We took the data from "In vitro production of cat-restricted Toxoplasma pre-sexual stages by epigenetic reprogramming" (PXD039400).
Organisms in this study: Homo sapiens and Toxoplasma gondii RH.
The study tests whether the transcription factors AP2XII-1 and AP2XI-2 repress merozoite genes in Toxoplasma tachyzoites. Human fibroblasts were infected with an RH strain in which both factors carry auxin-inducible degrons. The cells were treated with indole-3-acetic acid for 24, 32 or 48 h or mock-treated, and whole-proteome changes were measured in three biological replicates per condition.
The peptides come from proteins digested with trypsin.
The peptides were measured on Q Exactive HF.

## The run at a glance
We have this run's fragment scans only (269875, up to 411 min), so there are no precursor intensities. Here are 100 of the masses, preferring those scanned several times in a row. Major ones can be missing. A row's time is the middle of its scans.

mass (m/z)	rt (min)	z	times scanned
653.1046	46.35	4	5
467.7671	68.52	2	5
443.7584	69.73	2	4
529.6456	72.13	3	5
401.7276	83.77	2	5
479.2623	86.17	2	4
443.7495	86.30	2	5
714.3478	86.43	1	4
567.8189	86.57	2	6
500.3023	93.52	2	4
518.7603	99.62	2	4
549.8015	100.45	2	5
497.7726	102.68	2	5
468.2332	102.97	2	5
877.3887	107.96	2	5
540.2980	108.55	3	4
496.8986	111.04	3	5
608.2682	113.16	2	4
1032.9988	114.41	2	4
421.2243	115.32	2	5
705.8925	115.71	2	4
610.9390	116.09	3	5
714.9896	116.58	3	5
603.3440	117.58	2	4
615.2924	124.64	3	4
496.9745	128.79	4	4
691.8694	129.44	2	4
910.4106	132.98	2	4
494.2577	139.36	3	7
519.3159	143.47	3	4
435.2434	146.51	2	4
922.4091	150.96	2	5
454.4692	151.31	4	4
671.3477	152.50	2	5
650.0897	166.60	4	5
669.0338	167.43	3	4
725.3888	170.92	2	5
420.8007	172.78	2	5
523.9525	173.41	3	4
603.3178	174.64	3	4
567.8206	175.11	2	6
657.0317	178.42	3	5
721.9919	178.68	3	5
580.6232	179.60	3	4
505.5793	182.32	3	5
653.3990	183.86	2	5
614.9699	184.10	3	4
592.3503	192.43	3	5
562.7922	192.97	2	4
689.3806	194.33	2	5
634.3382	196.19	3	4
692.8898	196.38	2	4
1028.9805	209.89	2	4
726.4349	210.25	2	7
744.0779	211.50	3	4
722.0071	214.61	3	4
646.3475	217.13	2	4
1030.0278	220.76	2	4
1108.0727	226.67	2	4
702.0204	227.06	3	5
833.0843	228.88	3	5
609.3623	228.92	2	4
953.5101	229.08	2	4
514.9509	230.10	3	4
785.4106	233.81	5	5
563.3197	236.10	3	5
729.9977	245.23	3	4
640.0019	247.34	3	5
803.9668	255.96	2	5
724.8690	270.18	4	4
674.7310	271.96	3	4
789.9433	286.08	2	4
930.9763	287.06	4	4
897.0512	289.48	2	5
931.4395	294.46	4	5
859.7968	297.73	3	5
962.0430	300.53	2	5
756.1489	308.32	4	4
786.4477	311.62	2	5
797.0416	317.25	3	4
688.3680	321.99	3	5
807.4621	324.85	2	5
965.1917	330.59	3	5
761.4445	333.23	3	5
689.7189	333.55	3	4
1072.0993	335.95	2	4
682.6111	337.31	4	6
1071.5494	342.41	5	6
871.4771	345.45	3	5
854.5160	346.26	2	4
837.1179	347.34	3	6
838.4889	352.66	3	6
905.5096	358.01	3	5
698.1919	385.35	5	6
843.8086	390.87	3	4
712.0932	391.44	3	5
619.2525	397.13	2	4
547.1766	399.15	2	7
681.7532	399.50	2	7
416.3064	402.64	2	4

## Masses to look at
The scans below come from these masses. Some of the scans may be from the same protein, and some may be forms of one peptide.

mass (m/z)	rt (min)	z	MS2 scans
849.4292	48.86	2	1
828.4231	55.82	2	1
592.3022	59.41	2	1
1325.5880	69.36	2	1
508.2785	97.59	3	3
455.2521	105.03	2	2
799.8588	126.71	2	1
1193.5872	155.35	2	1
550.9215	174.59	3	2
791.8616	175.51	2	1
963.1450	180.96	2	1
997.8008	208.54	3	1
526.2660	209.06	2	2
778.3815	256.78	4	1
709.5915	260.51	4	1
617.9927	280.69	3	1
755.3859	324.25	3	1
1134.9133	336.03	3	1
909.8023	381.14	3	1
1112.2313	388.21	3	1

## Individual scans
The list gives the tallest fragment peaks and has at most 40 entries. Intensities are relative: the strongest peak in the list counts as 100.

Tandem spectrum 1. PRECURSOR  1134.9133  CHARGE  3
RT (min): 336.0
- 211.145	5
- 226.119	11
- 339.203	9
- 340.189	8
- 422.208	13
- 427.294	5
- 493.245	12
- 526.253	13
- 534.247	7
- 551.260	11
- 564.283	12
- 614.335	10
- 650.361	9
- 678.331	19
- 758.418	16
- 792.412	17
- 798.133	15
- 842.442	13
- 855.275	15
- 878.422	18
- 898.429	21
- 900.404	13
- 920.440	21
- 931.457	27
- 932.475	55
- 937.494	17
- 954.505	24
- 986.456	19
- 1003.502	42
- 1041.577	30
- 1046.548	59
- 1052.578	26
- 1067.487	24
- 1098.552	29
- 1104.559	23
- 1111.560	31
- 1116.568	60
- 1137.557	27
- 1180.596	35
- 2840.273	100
Peaks accounted for:
422.208 → y3
493.245 → y4
564.283 → y5
678.331 → y6
1067.487 → y9
534.247 → y9++
427.294 → b4
1116.568 → y10-CH4SO
937.494 → b9-NH3
Top candidate: VTLLQNDGILPQLPLEADYELM[+15.9949]ELNAAM[+15.9949]QK [uncertain, 60%]; or something else [uncertain, 40%]

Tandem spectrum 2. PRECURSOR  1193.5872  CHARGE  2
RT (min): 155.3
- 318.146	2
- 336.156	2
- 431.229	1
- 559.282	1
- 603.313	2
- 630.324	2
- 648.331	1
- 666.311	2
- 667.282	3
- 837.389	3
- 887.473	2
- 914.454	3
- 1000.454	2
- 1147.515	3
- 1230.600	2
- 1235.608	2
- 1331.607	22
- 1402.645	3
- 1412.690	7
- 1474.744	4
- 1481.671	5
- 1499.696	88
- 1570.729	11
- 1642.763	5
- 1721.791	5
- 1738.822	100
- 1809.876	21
Peaks accounted for:
667.282 → y6
837.389 → y8
1000.454 → y9
1147.515 → y10
1331.607 → y12
666.311 → y12++
1402.645 → y13
1499.696 → y14
1570.729 → y15
1738.822 → y17
1809.876 → y18
336.156 → b3
648.331 → b6
887.473 → b9
1481.671 → y14-H2O
1721.791 → y17-NH3
318.146 → b3-H2O
431.229 → b4-H2O
559.282 → b5-H2O
630.324 → b6-H2O
Top candidate: YATLQAPAAPAPSFYGITSSGC[+57.0215]R [secure, 99%]

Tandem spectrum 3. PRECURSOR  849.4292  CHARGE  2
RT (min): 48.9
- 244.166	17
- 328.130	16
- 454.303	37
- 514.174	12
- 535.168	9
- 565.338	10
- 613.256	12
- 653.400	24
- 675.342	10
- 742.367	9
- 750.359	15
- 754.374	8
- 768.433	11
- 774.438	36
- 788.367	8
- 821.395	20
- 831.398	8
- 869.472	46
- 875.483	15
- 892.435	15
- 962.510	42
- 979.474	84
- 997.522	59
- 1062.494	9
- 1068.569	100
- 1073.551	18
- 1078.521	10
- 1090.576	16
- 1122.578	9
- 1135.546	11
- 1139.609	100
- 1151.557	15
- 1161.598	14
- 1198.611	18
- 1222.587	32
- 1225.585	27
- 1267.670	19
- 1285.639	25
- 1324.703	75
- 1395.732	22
Peaks accounted for:
244.166 → y2
454.303 → y4
653.400 → y6
768.433 → y7
869.472 → y8
997.522 → y9
1068.569 → y10
1139.609 → y11
1267.670 → y12
1324.703 → y13
1395.732 → y14
565.338 → y5-NH3
1122.578 → y11-NH3
613.256 → b8-NH3
Top candidate: GSSAAGQAAQTDAQPLPK [secure, 99%]

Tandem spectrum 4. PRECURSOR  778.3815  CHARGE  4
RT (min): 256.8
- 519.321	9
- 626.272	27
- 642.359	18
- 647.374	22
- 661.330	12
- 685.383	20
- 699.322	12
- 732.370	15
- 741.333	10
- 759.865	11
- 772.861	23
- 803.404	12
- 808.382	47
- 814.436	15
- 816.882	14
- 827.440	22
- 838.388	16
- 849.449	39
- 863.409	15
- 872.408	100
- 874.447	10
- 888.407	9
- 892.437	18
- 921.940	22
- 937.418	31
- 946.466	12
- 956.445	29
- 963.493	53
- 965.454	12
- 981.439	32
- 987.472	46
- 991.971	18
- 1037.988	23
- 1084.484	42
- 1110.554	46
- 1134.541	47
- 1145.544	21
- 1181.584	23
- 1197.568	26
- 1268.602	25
Peaks accounted for:
519.321 → y5
647.374 → y6
849.449 → y8
963.493 → y9
1110.554 → y10
1181.584 → y11
661.330 → b6
732.370 → b7
803.404 → b8
874.447 → b9
1145.544 → b12
699.322 → b14++
772.861 → b15++
808.382 → b16++
872.408 → b17++
921.940 → b18++
965.454 → b19++
946.466 → y9-NH3
863.409 → b17-H2O++
956.445 → b19-H2O++
991.971 → b20-H2O++
Top candidate: FKQDAAAAAEAADHFAQVSAFNAMQSALTK [secure, 99%]

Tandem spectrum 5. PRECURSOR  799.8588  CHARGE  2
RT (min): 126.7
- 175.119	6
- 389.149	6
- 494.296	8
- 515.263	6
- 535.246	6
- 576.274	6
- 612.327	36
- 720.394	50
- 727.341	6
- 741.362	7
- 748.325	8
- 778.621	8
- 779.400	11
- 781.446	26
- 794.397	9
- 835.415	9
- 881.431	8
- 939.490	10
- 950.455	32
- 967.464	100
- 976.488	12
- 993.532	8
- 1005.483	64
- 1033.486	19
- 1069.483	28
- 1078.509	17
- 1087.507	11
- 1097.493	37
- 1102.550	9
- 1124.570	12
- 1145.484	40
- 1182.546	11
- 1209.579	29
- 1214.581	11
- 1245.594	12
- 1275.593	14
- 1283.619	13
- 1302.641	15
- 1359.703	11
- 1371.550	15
Peaks accounted for:
494.296 → y4
720.394 → y6
835.415 → y7
950.455 → y8
1097.493 → y9
389.149 → b3
1033.486 → y9-CH4SO
Top candidate: VC[+57.0215]ELM[+15.9949]DDPESFLK [secure, 99%]

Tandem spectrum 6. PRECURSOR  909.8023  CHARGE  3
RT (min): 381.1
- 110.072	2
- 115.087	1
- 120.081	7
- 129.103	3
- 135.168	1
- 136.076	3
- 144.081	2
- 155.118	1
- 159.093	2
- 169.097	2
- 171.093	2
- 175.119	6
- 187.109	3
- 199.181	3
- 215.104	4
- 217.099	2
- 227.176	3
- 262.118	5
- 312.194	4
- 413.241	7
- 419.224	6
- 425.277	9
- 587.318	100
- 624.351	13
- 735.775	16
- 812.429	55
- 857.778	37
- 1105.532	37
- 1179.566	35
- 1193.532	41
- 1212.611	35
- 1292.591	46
Peaks accounted for:
175.119 → y1
587.318 → y5
1193.532 → y10
1292.591 → y11
215.104 → b2
187.109 → a2
199.181 → int(LL-CO)
227.176 → int(LL)
262.118 → int(FN)
312.194 → int(PTL)
413.241 → int(TPTL)
425.277 → int(PTLL)
110.072 → Imm-H
120.081 → Imm-F
159.093 → Imm-W
Top candidate: VDFNTPTLLIHALVASWM[+15.9949]DPSLDR [uncertain, 60%]; or something else [uncertain, 40%]

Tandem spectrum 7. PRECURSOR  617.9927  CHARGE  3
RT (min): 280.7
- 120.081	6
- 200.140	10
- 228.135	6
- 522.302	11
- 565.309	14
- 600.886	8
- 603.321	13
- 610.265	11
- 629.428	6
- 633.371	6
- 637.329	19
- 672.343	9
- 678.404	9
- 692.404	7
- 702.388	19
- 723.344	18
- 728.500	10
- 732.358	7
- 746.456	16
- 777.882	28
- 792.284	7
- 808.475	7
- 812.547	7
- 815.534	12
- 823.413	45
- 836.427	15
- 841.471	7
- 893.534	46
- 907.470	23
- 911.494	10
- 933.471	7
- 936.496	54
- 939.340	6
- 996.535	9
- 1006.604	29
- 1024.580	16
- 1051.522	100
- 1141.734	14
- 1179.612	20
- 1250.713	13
Peaks accounted for:
522.302 → y4
637.329 → y5
823.413 → y6
936.496 → y7
1051.522 → y8
1179.612 → y9
777.882 → y12++
732.358 → int(PDYKDL)
120.081 → Imm-F
Top candidate: IAIPDYKDLWDFSLR [secure, 99%]

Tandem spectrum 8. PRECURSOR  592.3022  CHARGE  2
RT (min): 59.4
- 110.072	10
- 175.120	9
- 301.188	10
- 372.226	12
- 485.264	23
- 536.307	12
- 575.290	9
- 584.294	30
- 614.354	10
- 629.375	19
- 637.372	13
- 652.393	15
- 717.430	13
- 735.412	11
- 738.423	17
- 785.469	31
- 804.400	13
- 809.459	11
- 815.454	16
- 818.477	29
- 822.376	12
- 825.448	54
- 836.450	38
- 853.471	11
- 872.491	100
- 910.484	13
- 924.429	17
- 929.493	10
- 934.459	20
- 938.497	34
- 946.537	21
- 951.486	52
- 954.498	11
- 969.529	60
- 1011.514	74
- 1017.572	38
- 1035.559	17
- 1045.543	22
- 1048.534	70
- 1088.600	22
Peaks accounted for:
175.120 → y1
637.372 → y5
738.423 → y6
825.448 → y7
954.498 → y8
1011.514 → y9
372.226 → y3-NH3
Top candidate: ATGESTTFTIR [secure, 99%]

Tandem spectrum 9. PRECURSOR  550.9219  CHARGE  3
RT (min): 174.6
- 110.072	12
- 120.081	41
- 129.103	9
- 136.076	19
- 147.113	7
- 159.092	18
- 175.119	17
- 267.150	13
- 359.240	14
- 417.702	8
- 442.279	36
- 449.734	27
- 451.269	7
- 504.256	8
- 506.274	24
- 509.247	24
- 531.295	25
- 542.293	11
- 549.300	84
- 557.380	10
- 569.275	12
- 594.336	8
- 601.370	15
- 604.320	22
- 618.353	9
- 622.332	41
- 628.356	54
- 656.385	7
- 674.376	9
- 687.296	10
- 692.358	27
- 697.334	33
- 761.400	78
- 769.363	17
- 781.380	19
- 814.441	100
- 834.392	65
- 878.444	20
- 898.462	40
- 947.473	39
Peaks accounted for:
147.113 → y1
569.275 → y5
697.334 → y6
834.392 → y7
417.702 → y7++
947.473 → y8
687.296 → b11++
129.103 → y1-H2O
267.150 → a2
110.072 → Imm-H
120.081 → Imm-F
136.076 → Imm-Y
Top candidate: FFDMYLHQSGFMK [secure, 99%]

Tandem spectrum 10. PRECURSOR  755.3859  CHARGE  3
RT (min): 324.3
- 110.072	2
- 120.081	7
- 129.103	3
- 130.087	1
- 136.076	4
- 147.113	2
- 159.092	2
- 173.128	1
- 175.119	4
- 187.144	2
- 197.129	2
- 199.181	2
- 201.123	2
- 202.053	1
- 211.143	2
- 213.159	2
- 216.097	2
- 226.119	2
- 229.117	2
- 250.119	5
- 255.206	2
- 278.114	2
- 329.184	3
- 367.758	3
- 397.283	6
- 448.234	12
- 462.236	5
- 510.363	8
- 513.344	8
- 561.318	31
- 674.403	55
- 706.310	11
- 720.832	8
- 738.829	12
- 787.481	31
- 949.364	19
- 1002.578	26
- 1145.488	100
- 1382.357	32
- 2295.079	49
Peaks accounted for:
175.119 → y1
448.234 → y3
561.318 → y4
674.403 → y5
787.481 → y6
1002.578 → y8
278.114 → b2
949.364 → b7
1145.488 → b9-H2O
250.119 → a2
173.128 → int(TV-CO)
201.123 → int(TV)
216.097 → int(SQ)
329.184 → int(SQL)
110.072 → Imm-H
120.081 → Imm-F
136.076 → Imm-Y
Top candidate: NYFEHEELTVSQLLLC[+57.0215]LR [probable, 90%]

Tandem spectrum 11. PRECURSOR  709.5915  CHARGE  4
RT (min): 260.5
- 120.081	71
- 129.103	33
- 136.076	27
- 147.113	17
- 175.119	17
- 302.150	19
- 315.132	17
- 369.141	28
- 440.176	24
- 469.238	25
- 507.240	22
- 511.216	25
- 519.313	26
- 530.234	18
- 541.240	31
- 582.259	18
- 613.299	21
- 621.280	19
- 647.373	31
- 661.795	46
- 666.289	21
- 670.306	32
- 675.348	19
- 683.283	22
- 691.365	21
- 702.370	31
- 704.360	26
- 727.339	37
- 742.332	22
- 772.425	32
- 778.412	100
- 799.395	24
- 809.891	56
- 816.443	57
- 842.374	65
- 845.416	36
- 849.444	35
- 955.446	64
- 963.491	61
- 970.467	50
Against scan 4, the neutral mass is about 275.16 Da lighter. Recurring here: that scan's y5, y6, y8 and y9.
Peaks accounted for:
147.113 → y1
519.313 → y5
647.373 → y6
778.412 → y7
849.444 → y8
963.491 → y9
315.132 → b3
129.103 → y1-H2O
675.348 → y13-H2O++
369.141 → b4-NH3
440.176 → b5-NH3
511.216 → b6-NH3
661.795 → b14-H2O++
120.081 → Imm-F
Top candidate: QDAAAAAEAADHFAQVSAFNAMQSALTK [probable, 90%]

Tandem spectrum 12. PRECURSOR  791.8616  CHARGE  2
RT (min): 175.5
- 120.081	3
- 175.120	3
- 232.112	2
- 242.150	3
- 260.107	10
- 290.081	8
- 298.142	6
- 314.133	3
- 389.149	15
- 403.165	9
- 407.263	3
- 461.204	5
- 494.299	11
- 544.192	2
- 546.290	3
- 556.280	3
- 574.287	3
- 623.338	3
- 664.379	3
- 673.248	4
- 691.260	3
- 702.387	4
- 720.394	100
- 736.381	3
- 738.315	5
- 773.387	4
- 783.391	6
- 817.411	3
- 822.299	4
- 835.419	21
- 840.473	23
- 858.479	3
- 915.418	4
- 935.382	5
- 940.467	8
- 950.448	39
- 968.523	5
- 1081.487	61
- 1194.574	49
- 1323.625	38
Compared with scan 5, this peptide measures about 15.99 Da lighter. Recurring here: scan 5's b3, y4, y6, y7 and y8. Moved by the same mass: scan 5's y9 to 1081.487.
Peaks accounted for:
407.263 → y3
494.299 → y4
623.338 → y5
720.394 → y6
835.419 → y7
950.448 → y8
1081.487 → y9
1194.574 → y10
1323.625 → y11
260.107 → b2
389.149 → b3
702.387 → y6-H2O
817.411 → y7-H2O
232.112 → a2
290.081 → int(C[+57.0215]E)
314.133 → int(PES)
403.165 → int(C[+57.0215]EL)
461.204 → int(PESF)
574.287 → int(PESFL)
120.081 → Imm-F
Top candidate: VC[+57.0215]ELMDDPESFLK [secure, 99%]

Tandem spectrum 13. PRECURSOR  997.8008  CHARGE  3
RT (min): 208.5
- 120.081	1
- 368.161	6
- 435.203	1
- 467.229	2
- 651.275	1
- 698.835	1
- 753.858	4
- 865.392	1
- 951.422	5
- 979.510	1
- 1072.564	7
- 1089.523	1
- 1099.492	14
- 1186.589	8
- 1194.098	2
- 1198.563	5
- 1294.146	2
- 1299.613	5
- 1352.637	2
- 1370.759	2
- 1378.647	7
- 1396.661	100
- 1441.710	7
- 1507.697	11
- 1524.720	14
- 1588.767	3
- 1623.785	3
Peaks accounted for:
1089.523 → y10
1186.589 → y11
1441.710 → y14
1588.767 → y15
120.081 → Imm-F
Top candidate: NDLC[+57.0215]DVTASDAQIFPSAPADEGLQGFPR [uncertain, 60%]; or something else [uncertain, 40%]

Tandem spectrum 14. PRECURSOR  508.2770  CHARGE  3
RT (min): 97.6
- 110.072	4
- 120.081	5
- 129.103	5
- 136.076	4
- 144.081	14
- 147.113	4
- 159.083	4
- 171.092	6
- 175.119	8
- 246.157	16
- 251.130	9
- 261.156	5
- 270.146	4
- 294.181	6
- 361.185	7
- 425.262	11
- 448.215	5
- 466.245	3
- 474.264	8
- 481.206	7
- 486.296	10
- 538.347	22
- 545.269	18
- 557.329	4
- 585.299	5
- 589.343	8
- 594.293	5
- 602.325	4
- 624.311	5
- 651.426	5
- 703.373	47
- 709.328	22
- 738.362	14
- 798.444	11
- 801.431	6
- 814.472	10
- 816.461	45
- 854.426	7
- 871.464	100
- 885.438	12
Peaks accounted for:
175.119 → y1
425.262 → y3
538.347 → y4
651.426 → y5
466.245 → b5
709.328 → b8
110.072 → Imm-H
136.076 → Imm-Y
Top candidate: TGGHLGADYIIHLR [secure, 99%]

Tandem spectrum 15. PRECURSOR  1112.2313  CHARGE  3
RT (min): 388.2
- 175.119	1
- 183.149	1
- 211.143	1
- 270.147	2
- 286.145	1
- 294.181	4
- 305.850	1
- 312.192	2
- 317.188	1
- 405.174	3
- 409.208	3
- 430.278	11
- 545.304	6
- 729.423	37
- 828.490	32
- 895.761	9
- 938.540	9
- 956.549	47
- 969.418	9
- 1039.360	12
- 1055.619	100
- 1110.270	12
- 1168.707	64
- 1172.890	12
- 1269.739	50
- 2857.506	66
Peaks accounted for:
175.119 → y1
317.188 → y3
430.278 → y4
545.304 → y5
729.423 → y7
828.490 → y8
956.549 → y9
1055.619 → y10
1168.707 → y11
1269.739 → y12
938.540 → y9-H2O
270.147 → b3-H2O
183.149 → int(PL-CO)
211.143 → int(PL)
294.181 → int(PLT-H2O)
312.192 → int(PLT)
Top candidate: SSLEAYM[+15.9949]NHLQATYDDPLTIVQVALDLAAR [probable, 90%]

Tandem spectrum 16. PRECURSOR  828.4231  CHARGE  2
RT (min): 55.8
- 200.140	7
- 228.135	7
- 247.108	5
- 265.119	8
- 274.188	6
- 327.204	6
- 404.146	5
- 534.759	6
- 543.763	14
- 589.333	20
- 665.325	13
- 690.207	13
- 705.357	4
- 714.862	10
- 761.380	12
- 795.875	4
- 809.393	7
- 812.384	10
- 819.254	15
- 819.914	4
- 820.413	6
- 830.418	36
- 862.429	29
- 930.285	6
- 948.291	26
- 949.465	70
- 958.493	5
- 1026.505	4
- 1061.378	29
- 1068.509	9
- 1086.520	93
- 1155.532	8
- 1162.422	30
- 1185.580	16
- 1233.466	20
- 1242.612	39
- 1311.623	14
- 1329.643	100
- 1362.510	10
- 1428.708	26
Peaks accounted for:
274.188 → y2
589.333 → y5
761.380 → y7
862.429 → y8
949.465 → y9
1086.520 → y10
543.763 → y10++
1185.580 → y11
1242.612 → y12
1329.643 → y13
665.325 → y13++
1428.708 → y14
714.862 → y14++
228.135 → b2
327.204 → b3
1068.509 → y10-H2O
534.759 → y10-H2O++
1311.623 → y13-H2O
200.140 → a2
819.914 → prec-NH3++
820.413 → prec-NH3++ iso1
Top candidate: NLVSGVHSTGDSVEVR [secure, 99%]

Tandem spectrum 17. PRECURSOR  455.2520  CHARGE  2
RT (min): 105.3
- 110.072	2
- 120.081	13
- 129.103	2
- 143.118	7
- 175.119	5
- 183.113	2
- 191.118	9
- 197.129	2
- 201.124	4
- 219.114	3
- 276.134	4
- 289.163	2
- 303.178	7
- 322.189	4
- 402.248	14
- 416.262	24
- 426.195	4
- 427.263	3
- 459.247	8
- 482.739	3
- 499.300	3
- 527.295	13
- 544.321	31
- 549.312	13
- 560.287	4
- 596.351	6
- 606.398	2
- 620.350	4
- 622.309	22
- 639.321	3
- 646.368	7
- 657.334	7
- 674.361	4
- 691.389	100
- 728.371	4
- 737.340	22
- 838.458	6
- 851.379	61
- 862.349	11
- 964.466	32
Peaks accounted for:
175.119 → y1
303.178 → y3
416.262 → y4
544.321 → y5
691.389 → y6
838.458 → y7
219.114 → b2
527.295 → y5-NH3
674.361 → y6-NH3
191.118 → a2
276.134 → int(FQ)
120.081 → Imm-F
Top candidate: AFFQLGAR [secure, 99%]

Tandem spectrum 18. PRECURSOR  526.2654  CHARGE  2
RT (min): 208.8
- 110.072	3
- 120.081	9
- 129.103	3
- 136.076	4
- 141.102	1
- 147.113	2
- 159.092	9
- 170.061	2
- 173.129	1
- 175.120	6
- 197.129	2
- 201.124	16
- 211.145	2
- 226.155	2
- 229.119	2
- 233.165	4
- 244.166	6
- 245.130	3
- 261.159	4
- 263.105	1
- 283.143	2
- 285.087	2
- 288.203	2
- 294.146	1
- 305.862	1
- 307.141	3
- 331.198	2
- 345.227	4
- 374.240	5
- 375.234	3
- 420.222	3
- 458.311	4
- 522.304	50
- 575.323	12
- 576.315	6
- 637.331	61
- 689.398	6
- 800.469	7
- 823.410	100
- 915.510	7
Compared with scan 7, the neutral mass is about 800.44 Da lighter. The peaks in common include that scan's y4, y5 and y6.
Peaks accounted for:
175.120 → y1
288.203 → y2
375.234 → y3
522.304 → y4
637.331 → y5
823.410 → y6
229.119 → b2
201.124 → a2
263.105 → int(DF)
120.081 → Imm-F
159.092 → Imm-W
Top candidate: DLWDFSLR [secure, 99%]

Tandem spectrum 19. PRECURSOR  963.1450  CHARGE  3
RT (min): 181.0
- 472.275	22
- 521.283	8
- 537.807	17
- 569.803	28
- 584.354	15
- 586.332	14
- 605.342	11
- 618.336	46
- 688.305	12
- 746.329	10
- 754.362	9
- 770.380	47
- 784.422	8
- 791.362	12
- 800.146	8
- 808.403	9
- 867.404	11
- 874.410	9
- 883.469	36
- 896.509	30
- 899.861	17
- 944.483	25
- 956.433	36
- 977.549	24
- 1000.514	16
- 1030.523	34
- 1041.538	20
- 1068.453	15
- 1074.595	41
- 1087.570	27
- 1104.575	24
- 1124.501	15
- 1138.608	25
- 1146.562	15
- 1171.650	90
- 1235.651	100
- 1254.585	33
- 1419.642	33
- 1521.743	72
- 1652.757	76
Peaks accounted for:
584.354 → y6
944.483 → y9
1041.538 → y10
521.283 → y10++
1138.608 → y11
569.803 → y11++
1235.651 → y12
618.336 → y12++
770.380 → b8
883.469 → b9
1030.523 → b10
1087.570 → b11
1652.757 → b16
977.549 → y10-CH4SO
537.807 → y11-CH4SO++
586.332 → y12-CH4SO++
Top candidate: RAAAVADDIFGSEDFSPPPM[+15.9949]NVAGAPLR [probable, 90%]

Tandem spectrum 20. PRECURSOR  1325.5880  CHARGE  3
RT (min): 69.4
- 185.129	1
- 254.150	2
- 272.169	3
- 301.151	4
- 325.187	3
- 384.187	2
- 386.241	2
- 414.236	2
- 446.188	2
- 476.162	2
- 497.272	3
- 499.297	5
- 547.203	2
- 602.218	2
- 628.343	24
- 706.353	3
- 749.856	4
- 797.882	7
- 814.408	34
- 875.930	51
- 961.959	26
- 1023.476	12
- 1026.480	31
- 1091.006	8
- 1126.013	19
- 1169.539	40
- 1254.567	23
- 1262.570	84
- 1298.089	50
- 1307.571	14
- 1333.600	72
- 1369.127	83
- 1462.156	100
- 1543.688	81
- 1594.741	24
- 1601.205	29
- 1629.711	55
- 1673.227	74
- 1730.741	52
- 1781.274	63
Peaks accounted for:
272.169 → y2
499.297 → y5
628.343 → y6
814.408 → y8
1026.480 → y10
1594.741 → y15
797.882 → y15++
875.930 → y16++
961.959 → y18++
1126.013 → y21++
1169.539 → y22++
1262.570 → y24++
1298.089 → y25++
1333.600 → y26++
1369.127 → y27++
1462.156 → y29++
1543.688 → y30++
1601.205 → y31++
1629.711 → y32++
1673.227 → y33++
1730.741 → y34++
1781.274 → y35++
185.129 → b2
414.236 → b5
254.150 → b3-H2O
325.187 → b4-H2O
497.272 → b6-H2O
386.241 → a5
301.151 → int(ASAA)
Top candidate: IASAATDSGDYGEAAAGESAQEGDRPPPYNPDADEAGVPR [secure, 99%]

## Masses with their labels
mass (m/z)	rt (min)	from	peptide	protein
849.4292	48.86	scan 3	GSSAAGQAAQTDAQPLPK	Rhoptry neck protein RON5 (A0A7J6JVV9)
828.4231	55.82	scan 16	NLVSGVHSTGDSVEVR	Rhoptry neck protein RON5 (A0A7J6JVV9)
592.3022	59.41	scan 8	ATGESTTFTIR	Rhoptry neck protein RON5 (A0A7J6JVV9)
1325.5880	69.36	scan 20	IASAATDSGDYGEAAAGESAQEGDRPPPYNPDADEAGVPR	Rhoptry neck protein RON5 (A0A7J6JVV9)
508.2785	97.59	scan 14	TGGHLGADYIIHLR	Rhoptry neck protein RON5 (A0A7J6JVV9)
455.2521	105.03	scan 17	AFFQLGAR	Rhoptry neck protein RON5 (A0A7J6JVV9)
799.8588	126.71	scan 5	VC[+57.0215]ELM[+15.9949]DDPESFLK	Rhoptry neck protein RON5 (A0A7J6JVV9)
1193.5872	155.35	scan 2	YATLQAPAAPAPSFYGITSSGC[+57.0215]R	Rhoptry neck protein RON5 (A0A7J6JVV9)
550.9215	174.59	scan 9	FFDMYLHQSGFMK	Rhoptry neck protein RON5 (A0A7J6JVV9)
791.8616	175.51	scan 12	VC[+57.0215]ELMDDPESFLK	Rhoptry neck protein RON5 (A0A7J6JVV9)
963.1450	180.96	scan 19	RAAAVADDIFGSEDFSPPPM[+15.9949]NVAGAPLR	Rhoptry neck protein RON5 (A0A7J6JVV9)
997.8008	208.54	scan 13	NDLC[+57.0215]DVTASDAQIFPSAPADEGLQGFPR (uncertain)	Rhoptry neck protein RON5 (A0A7J6JVV9), if the peptide is right
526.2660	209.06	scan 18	DLWDFSLR	Rhoptry neck protein RON5 (A0A7J6JVV9)
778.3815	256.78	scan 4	FKQDAAAAAEAADHFAQVSAFNAMQSALTK	Rhoptry neck protein RON5 (A0A7J6JVV9)
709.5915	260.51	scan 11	QDAAAAAEAADHFAQVSAFNAMQSALTK	Rhoptry neck protein RON5 (A0A7J6JVV9)
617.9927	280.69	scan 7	IAIPDYKDLWDFSLR	Rhoptry neck protein RON5 (A0A7J6JVV9)
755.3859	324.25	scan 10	NYFEHEELTVSQLLLC[+57.0215]LR	OPTN
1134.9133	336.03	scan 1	VTLLQNDGILPQLPLEADYELM[+15.9949]ELNAAM[+15.9949]QK (uncertain)	Rhoptry neck protein RON5 (A0A7J6JVV9), if the peptide is right
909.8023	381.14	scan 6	VDFNTPTLLIHALVASWM[+15.9949]DPSLDR (uncertain)	Rhoptry neck protein RON5 (A0A7J6JVV9), if the peptide is right
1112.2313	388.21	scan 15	SSLEAYM[+15.9949]NHLQATYDDPLTIVQVALDLAAR	Rhoptry neck protein RON5 (A0A7J6JVV9)

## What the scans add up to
- Scans 2, 3, 4, 5, 7, 8, 9, 11, 12, 14, 15, 16, 17, 18, 19 and 20: 15 peptides of Rhoptry neck protein RON5 (TGRH88_050950, A0A7J6JVV9, Toxoplasma gondii). These scans cover residues 100-127, 339-378, 398-427, 565-577, 593-606, 682-704, 714-726, 841-848, 1186-1215, 1239-1249, 1300-1317, 1391-1405 and 1660-1675 of its 1702 residues. Scans 1, 6 and 13 may belong here too.